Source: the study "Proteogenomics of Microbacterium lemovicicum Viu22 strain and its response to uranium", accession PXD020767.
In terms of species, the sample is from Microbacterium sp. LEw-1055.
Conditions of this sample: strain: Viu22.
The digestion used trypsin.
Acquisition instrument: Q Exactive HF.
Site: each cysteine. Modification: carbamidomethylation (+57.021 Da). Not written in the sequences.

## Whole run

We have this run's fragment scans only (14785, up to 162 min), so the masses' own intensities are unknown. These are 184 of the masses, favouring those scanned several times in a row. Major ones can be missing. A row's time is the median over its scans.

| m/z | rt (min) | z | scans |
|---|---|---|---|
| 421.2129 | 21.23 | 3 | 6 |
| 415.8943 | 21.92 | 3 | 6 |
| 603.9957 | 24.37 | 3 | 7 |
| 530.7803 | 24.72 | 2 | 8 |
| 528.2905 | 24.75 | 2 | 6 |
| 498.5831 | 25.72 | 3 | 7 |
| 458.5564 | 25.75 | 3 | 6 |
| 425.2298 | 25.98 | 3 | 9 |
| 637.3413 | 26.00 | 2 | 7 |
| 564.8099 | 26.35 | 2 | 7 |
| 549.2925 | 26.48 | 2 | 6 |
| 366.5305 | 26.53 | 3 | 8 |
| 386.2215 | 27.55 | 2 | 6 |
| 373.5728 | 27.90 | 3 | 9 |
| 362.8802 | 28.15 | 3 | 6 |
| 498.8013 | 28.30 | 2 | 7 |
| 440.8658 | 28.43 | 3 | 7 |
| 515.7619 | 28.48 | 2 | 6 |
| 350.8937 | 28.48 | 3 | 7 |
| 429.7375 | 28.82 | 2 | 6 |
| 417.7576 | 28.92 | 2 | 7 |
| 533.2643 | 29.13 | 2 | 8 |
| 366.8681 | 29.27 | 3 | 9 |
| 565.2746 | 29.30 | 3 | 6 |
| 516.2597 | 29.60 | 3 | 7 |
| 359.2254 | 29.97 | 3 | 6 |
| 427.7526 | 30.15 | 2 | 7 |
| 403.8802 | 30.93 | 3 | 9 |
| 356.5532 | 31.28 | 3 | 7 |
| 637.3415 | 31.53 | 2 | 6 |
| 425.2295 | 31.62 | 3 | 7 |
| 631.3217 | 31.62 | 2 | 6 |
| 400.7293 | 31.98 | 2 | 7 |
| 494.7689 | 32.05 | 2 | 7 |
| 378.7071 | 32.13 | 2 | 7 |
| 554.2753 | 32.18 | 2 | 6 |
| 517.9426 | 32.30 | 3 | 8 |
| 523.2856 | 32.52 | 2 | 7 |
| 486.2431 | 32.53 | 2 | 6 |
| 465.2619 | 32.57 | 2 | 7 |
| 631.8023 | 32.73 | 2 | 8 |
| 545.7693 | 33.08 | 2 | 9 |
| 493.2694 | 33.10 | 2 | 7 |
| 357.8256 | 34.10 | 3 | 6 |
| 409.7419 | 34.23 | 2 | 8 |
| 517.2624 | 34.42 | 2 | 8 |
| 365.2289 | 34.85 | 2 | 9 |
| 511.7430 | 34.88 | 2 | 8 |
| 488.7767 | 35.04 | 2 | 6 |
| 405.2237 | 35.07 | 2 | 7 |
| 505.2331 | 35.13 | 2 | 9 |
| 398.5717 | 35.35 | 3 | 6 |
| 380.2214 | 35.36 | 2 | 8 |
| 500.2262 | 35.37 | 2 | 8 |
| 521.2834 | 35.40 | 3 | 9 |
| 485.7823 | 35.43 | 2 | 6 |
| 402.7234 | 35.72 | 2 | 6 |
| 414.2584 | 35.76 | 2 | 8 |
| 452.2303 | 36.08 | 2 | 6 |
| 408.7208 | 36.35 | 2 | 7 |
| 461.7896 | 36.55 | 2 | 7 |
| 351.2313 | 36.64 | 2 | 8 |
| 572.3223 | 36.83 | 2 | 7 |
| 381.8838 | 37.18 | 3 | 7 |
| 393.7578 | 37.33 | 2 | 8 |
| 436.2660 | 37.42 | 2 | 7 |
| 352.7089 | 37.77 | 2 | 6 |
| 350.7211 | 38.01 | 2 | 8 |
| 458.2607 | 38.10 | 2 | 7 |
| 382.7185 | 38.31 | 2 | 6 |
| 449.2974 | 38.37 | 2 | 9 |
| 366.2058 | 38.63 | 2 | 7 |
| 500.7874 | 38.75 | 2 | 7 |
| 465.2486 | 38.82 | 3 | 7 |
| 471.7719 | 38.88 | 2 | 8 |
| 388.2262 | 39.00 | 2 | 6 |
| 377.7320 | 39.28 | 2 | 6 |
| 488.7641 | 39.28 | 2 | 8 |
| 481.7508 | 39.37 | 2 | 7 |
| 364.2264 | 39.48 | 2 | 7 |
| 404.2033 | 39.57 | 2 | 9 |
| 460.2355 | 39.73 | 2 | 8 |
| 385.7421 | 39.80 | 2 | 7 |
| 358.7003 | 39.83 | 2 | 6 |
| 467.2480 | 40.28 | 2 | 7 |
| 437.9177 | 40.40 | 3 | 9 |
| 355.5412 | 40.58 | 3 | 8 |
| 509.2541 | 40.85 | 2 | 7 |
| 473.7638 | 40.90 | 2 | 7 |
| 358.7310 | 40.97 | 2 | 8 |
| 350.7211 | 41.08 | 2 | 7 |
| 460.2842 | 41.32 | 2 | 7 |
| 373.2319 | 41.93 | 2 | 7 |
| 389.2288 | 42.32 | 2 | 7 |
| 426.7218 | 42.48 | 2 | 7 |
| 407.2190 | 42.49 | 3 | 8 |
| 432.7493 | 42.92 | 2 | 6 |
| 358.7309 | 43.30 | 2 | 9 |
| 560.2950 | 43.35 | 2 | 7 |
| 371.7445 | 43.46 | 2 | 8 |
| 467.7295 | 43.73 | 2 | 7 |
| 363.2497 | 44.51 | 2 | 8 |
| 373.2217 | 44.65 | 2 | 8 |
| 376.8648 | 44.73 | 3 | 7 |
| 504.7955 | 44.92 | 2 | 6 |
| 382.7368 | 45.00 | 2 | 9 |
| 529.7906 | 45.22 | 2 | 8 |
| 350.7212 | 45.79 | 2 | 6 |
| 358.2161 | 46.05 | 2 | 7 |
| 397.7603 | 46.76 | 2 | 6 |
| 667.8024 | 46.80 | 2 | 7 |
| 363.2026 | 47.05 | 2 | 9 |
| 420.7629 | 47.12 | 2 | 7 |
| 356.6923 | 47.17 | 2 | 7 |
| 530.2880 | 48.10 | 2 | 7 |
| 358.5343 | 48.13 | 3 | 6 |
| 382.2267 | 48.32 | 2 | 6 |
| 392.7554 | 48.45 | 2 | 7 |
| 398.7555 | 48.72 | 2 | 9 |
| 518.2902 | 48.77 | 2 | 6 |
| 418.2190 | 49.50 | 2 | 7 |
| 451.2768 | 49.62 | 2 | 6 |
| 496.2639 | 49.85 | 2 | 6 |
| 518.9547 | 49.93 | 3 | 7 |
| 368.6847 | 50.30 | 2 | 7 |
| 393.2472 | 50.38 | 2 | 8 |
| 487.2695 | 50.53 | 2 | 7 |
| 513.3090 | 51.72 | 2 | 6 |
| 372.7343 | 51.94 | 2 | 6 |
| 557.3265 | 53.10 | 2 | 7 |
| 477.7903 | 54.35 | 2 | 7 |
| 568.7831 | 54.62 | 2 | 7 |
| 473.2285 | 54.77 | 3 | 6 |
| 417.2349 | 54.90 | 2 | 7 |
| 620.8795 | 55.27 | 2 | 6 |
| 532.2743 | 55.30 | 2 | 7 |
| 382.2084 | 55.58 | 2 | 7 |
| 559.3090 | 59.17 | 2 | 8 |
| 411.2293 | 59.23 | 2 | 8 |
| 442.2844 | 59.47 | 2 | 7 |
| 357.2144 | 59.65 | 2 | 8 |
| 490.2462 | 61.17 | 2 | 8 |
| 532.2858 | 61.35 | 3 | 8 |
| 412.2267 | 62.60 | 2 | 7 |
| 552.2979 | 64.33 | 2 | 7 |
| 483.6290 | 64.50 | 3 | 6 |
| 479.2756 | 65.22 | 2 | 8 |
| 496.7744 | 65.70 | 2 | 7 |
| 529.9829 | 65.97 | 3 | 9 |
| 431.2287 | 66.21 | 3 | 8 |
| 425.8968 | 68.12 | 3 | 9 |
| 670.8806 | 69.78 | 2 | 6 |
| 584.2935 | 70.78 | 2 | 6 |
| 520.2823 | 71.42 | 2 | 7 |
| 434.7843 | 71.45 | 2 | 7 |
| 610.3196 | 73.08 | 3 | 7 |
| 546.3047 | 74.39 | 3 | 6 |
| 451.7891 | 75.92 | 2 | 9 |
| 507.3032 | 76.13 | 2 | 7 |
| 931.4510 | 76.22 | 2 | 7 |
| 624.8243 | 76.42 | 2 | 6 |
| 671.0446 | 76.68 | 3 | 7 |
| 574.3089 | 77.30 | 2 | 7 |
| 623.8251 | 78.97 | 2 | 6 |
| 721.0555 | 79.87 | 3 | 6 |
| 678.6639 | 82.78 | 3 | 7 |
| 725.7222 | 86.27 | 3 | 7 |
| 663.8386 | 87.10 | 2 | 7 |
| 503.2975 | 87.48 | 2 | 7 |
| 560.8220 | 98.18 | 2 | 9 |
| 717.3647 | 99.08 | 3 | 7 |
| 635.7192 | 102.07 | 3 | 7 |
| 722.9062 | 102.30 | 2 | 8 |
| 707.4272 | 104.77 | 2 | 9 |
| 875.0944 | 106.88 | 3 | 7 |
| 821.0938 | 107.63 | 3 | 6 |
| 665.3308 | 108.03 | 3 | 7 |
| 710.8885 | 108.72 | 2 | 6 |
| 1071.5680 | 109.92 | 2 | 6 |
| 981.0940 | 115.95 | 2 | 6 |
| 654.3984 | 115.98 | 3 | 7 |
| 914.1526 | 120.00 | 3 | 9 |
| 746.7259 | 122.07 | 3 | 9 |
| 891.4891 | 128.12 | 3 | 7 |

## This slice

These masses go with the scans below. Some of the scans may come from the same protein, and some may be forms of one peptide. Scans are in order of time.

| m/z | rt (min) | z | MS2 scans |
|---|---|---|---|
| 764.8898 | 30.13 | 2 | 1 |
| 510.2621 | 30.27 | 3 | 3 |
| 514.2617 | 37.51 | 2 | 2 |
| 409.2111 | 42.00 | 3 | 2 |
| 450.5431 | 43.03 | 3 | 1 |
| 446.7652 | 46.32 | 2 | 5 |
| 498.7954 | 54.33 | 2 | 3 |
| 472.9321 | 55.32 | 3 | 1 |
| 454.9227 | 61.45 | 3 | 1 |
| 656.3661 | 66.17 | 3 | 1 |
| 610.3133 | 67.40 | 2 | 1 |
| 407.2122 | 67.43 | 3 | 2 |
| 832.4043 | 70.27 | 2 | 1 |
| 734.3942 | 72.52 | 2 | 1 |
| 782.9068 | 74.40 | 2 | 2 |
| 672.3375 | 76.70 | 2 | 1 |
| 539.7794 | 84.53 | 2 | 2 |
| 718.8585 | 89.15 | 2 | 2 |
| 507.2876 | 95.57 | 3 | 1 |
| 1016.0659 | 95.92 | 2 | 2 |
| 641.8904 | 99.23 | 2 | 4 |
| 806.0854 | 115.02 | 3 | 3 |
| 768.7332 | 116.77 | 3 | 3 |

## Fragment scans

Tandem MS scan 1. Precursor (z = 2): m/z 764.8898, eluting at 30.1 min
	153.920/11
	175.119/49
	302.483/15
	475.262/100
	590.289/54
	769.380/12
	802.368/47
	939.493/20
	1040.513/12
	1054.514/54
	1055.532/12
Fragment ions: 175.119: y1, 475.262: y4, 590.289: y5, 802.368: y7, 939.493: b9, 1040.513: y9-NH3, 1054.514: b10
Ranking:
1. IGDSVVRPDDAQTR, probability 0.90
Source protein: Large ribosomal subunit protein uL30 (rpmD, A0A147F4V7, Microbacterium testaceum)

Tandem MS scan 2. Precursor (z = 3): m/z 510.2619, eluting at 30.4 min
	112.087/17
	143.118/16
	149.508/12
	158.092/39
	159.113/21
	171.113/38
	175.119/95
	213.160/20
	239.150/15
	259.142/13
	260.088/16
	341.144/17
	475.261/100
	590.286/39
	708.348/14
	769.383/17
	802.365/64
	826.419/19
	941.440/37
The same neutral mass as scan 1, in a different charge state and at about the same time. Recurring here: scan 1's y1, y4, y5 and y7.
Fragment ions: 112.087: immonium R-NH3, 143.118: a2, 158.092: y1-NH3, 171.113: b2, 175.119: y1, 259.142: y2-NH3, 260.088: internal-GDS, 475.261: y4, 590.286: y5, 708.348: y13(2+), 802.365: y7, 941.440: y8-NH3
Ranking:
1. IGDSVVRPDDAQTR, probability 0.90
Source protein: Large ribosomal subunit protein uL30 (rpmD, A0A147F4V7, Microbacterium testaceum)

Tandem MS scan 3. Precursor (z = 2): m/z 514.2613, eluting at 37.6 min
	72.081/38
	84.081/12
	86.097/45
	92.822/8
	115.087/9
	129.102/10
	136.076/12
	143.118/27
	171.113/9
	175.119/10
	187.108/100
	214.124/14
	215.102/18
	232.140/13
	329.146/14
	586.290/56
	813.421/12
Fragment ions: 72.081: immonium V, 86.097: immonium L/I, 143.118: internal-GL-CO, 171.113: internal-GL, 175.119: y1, 187.108: a2, 215.102: b2, 232.140: y2, 329.146: b4, 586.290: y6, 813.421: y9
Ranking:
1. DVGGLPAGEGR, probability 0.99
Source protein: Protein tyrosine phosphatase (NS220_15480, A0A147ETX8, Microbacterium testaceum)

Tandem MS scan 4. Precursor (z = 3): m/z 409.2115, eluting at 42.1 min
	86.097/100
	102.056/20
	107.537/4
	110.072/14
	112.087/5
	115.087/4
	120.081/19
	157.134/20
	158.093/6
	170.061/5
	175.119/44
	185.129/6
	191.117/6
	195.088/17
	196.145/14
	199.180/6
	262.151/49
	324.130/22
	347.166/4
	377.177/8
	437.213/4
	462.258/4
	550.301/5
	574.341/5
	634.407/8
Fragment ions: 86.097: immonium L/I, 102.056: immonium E, 110.072: immonium H, 112.087: immonium R-NH3, 157.134: internal-LA-CO, 158.093: y1-NH3, 175.119: y1, 185.129: internal-LA, 195.088: b2, 262.151: y2, 324.130: b3, 377.177: y3, 437.213: b4, 550.301: b5
Ranking:
1. GHELLAEVDSR, probability 0.99

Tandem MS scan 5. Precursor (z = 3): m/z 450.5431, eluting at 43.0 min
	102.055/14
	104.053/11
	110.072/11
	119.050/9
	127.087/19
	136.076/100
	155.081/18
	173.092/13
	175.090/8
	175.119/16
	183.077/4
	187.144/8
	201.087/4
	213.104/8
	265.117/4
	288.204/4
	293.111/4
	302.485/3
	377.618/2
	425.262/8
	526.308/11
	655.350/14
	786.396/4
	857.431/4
Fragment ions: 102.055: a1, 104.053: immonium M, 110.072: immonium H, 136.076: immonium Y, 173.092: a2, 175.119: y1, 183.077: b2-H2O, 201.087: b2, 265.117: internal-YE-CO, 288.204: y2, 293.111: internal-YE, 425.262: y3, 526.308: y4, 655.350: y5, 786.396: y6, 857.431: y7
Ranking:
1. EAYEAMETHLR, probability 0.99

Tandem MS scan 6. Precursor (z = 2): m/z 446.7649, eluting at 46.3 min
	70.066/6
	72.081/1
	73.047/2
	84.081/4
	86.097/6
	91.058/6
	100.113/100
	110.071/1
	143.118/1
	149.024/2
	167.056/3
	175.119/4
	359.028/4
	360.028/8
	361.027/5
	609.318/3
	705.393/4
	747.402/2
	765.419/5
Fragment ions: no assignments
Ranking: not identified

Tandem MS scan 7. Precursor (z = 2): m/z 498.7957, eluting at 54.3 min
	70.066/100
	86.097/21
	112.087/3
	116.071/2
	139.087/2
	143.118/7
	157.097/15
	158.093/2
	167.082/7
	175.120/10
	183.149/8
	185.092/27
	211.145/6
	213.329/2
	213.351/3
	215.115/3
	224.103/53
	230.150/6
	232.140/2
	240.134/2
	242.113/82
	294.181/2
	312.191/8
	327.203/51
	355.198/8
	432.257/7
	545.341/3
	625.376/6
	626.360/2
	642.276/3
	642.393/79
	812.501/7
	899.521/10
Fragment ions: no assignments
Ranking: no peptide assigned

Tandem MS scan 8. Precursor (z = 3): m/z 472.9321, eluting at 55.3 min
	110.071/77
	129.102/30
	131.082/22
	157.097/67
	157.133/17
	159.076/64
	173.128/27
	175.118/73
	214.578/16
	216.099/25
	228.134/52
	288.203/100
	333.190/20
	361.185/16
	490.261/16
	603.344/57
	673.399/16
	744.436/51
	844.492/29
Fragment ions: 131.082: a2, 159.076: b2, 175.118: y1, 216.099: internal-SGA, 228.134: internal-GAV, 361.185: y3, 673.399: y6, 744.436: y7
Ranking:
1. TGSLSGAVAALKGER, probability 0.90

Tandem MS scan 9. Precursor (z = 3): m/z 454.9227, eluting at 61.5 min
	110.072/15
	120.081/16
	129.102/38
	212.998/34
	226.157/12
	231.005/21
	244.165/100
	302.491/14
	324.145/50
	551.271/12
Fragment ions: 110.072: immonium H, 129.102: y1-H2O, 244.165: y2, 324.145: b2, 551.271: b4
Ranking:
1. WHVQIGSTPIPK, probability 0.90

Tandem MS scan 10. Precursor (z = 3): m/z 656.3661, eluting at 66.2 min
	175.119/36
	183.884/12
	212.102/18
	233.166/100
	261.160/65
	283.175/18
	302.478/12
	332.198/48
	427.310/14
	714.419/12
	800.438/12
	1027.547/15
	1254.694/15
Fragment ions: 175.119: y1, 212.102: internal-NP, 233.166: a2, 261.160: b2, 332.198: b3, 714.419: y6, 1027.547: y10, 1254.694: y13
Ranking:
1. FIAAPGGVGGLGNAALSNPKR, probability 0.90

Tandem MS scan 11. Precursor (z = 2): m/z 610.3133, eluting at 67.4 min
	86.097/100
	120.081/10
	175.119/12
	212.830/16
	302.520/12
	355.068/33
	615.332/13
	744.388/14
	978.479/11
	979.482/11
Fragment ions: 86.097: immonium L/I, 120.081: immonium F, 175.119: y1, 615.332: y5, 744.388: y6, 978.479: y8, 979.482: y8 13C
Ranking:
1. GALSFEGVHFR, probability 0.90

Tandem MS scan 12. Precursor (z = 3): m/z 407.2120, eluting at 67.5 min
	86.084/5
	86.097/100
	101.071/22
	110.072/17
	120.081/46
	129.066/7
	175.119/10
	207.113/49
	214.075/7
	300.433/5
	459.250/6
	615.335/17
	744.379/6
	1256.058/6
The same neutral mass as scan 11, at another charge and at about the same time. Recurring here: scan 11's y1, y5 and y6.
Fragment ions: 86.097: immonium L/I, 101.071: a2, 110.072: immonium H, 120.081: immonium F, 129.066: b2, 175.119: y1, 459.250: y3, 615.335: y5, 744.379: y6
Ranking:
1. GALSFEGVHFR, probability 0.99

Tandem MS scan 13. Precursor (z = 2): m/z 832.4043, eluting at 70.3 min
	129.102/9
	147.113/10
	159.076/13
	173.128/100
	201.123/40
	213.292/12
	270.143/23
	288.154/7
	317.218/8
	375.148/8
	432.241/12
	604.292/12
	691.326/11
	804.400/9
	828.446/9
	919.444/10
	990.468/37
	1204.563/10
Fragment ions: 129.102: y1-H2O, 147.113: y1, 159.076: internal-SA, 173.128: a2, 201.123: b2, 270.143: b3-H2O, 288.154: b3, 317.218: y3, 375.148: internal-SATD, 432.241: y4, 604.292: y6, 691.326: y7, 804.400: y8, 919.444: y9, 990.468: y10, 1204.563: y12
Ranking:
1. SLSATDVADLSGDDAVK, probability 0.99

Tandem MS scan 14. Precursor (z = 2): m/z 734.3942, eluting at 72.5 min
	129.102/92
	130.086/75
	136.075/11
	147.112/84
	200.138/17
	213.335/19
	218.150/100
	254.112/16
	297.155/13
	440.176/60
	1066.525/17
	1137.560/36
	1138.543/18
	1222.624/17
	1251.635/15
Fragment ions: 129.102: y1-H2O, 130.086: y1-NH3, 147.112: y1, 200.138: y2-H2O, 218.150: y2, 254.112: b3, 440.176: b5, 1066.525: b10, 1137.560: b11
Ranking:
1. [Gln->pyro-Glu]-QAAADLIDREAIAK, probability 0.90

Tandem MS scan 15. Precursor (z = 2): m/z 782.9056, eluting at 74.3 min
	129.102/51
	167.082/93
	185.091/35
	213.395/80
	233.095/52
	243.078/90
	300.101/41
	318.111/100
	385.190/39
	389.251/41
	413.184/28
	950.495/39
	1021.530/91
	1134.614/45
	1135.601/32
Fragment ions: 129.102: y1-H2O, 233.095: a2, 243.078: b2-H2O, 300.101: b3-H2O, 318.111: b3, 389.251: y3, 413.184: b4-H2O, 950.495: y8, 1021.530: y9, 1134.614: y10
Ranking:
1. EMGLLAADEFVNKK, probability 0.90
Source protein: Aldehyde dehydrogenase family protein (MTE01_23880, A0A4Y3QP49, Microbacterium testaceum)

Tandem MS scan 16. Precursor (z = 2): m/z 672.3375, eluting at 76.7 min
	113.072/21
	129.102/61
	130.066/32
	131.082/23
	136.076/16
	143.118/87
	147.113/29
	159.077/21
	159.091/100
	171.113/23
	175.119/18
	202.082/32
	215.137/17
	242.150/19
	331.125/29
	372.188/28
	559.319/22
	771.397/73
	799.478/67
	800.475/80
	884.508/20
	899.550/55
Fragment ions: no assignments
Ranking: none found

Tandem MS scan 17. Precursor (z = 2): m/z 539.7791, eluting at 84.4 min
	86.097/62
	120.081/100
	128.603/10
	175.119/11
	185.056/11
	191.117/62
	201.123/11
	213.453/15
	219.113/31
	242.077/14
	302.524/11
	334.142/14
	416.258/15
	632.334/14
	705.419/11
Fragment ions: 86.097: immonium L/I, 120.081: immonium F, 175.119: y1, 191.117: a2, 219.113: b2, 334.142: b3, 416.258: y4, 632.334: y6
Ranking:
1. AFDLTDALGR, probability 0.99

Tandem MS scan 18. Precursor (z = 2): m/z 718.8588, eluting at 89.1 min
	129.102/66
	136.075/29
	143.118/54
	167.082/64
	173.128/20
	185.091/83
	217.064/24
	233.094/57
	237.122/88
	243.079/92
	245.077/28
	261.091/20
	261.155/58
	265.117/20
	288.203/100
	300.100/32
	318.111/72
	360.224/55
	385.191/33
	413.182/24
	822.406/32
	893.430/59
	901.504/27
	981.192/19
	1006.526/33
Against scan 15, the neutral mass is about 128.09 Da lighter. Recurring here: that scan's b3. Shifted by that mass: that scan's y3 to 261.155 (y2 here), y8 to 822.406 (y7 here), y9 to 893.430 (y8 here), y10 to 1006.526 (y9 here).
Fragment ions: 129.102: y1-H2O, 233.094: a2, 243.079: b2-H2O, 245.077: internal-DE, 261.091: b2, 261.155: y2, 300.100: b3-H2O, 318.111: b3, 360.224: y3, 413.182: b4-H2O, 822.406: y7, 893.430: y8, 1006.526: y9
Ranking:
1. EMGLLAADEFVNK, probability 0.99
Source protein: Aldehyde dehydrogenase family protein (MTE01_23880, A0A4Y3QP49, Microbacterium testaceum)

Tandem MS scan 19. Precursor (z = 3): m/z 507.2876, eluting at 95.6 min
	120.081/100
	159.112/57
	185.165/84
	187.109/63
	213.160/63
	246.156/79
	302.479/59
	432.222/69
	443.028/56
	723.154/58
Fragment ions: 120.081: immonium F, 159.112: internal-SV-CO, 185.165: a2, 187.109: internal-SV, 213.160: b2, 246.156: y2, 432.222: y4
Ranking:
1. VLSVVALGTTFGEAR, probability 0.60
2. other, probability 0.40

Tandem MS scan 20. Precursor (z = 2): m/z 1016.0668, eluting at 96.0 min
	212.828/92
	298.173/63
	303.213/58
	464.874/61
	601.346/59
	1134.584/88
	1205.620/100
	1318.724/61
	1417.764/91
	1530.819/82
Fragment ions: 298.173: b3-H2O, 303.213: y2, 1134.584: y10, 1205.620: y11, 1417.764: y13
Ranking:
1. TTLGQLVLAANSYVAPEKR, probability 0.90

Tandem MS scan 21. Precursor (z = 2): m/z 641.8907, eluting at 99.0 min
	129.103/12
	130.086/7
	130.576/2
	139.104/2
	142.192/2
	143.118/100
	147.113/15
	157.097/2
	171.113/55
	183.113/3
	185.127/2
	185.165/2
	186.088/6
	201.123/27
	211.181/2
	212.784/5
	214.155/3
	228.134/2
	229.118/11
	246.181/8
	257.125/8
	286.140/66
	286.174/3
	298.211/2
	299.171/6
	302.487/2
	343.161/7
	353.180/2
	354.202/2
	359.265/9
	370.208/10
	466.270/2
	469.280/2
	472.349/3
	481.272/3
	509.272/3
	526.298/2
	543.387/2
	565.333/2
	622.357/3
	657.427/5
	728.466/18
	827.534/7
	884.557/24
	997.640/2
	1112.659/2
Fragment ions: 129.103: y1-H2O, 130.086: y1-NH3, 143.118: a2, 147.113: y1, 157.097: internal-GV, 171.113: b2, 185.127: internal-AL, 186.088: internal-AN, 201.123: internal-ID-CO, 228.134: internal-GVA, 229.118: internal-ID, 246.181: y2, 257.125: internal-ANA, 286.140: b3, 298.211: internal-ALL, 299.171: internal-NAL, 359.265: y3, 370.208: internal-ANAL, 472.349: y4, 543.387: y5, 657.427: y6, 728.466: y7, 827.534: y8, 884.557: y9, 997.640: y10, 1112.659: y11
Ranking:
1. GIDLGVANALLVK, probability 0.99

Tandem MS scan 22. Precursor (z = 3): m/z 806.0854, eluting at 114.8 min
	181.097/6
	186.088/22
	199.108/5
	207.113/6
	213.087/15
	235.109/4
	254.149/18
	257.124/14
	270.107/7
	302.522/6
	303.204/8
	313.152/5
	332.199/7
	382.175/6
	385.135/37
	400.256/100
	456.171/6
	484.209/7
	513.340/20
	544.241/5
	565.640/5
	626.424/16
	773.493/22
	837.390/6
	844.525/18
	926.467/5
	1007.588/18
Fragment ions: 181.097: internal-TP-H2O, 186.088: b2, 199.108: internal-TP, 207.113: internal-YA-CO, 213.087: internal-PD, 235.109: internal-YA, 254.149: internal-PGV, 257.124: b3, 270.107: internal-PDG, 303.204: y3, 332.199: internal-AFI, 382.175: internal-YAF, 385.135: internal-PDGD, 400.256: y4, 513.340: y5, 544.241: b6, 626.424: y6, 773.493: y7, 844.525: y8, 926.467: b10, 1007.588: y9
Ranking:
1. NAAGETPTIAPDGDVYAFILPGVK, probability 0.90

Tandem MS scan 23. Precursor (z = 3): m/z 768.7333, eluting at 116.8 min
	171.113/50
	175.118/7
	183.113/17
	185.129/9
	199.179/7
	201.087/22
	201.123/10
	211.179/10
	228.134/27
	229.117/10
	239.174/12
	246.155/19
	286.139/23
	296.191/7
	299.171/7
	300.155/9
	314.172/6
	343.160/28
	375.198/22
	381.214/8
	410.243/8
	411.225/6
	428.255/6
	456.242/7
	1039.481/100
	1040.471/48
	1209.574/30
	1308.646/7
Fragment ions: 171.113: b2, 175.118: y1, 185.129: internal-LA, 201.087: internal-AE, 201.123: internal-DL-CO, 228.134: b3, 229.117: internal-DL, 246.155: y2, 286.139: internal-LGD, 299.171: internal-QVA, 300.155: internal-AEV, 314.172: internal-LAE, 343.160: b4, 375.198: y3, 456.242: b5, 1039.481: y9, 1209.574: y11, 1308.646: y12
Ranking:
1. GLGDLLAEVQVAVPSHLDDEAR, probability 0.90

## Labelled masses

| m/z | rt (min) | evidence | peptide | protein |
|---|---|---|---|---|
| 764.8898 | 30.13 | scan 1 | IGDSVVRPDDAQTR | rpmD |
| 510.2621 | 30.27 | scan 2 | IGDSVVRPDDAQTR | rpmD |
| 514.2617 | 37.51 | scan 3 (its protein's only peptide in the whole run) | DVGGLPAGEGR | Protein tyrosine phosphatase (A0A147ETX8) (rests on one peptide) |
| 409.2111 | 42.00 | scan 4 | GHELLAEVDSR | - |
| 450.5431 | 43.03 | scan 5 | EAYEAMETHLR | - |
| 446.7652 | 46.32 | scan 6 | unassigned | - |
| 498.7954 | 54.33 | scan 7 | unassigned | - |
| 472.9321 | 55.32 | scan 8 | TGSLSGAVAALKGER | - |
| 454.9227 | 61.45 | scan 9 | WHVQIGSTPIPK | - |
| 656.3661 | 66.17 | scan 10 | FIAAPGGVGGLGNAALSNPKR | - |
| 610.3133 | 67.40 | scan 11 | GALSFEGVHFR | - |
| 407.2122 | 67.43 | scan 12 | GALSFEGVHFR | - |
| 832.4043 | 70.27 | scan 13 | SLSATDVADLSGDDAVK | - |
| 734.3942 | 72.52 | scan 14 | [Gln->pyro-Glu]-QAAADLIDREAIAK | - |
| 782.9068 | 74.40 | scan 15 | EMGLLAADEFVNKK | Aldehyde dehydrogenase family protein (A0A4Y3QP49) |
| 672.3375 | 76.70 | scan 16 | unassigned | - |
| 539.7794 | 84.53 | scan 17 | AFDLTDALGR | - |
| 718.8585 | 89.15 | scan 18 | EMGLLAADEFVNK | Aldehyde dehydrogenase family protein (A0A4Y3QP49) |
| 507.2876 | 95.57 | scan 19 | VLSVVALGTTFGEAR (uncertain) | - |
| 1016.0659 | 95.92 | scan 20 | TTLGQLVLAANSYVAPEKR | - |
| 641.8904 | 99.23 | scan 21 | GIDLGVANALLVK | - |
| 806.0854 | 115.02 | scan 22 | NAAGETPTIAPDGDVYAFILPGVK | - |
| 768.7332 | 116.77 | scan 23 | GLGDLLAEVQVAVPSHLDDEAR | - |

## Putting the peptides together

- Scans 15 and 18: 2 peptides of Aldehyde dehydrogenase family protein (MTE01_23880, A0A4Y3QP49, Microbacterium testaceum). These scans cover residues 435-448 of its 453 residues.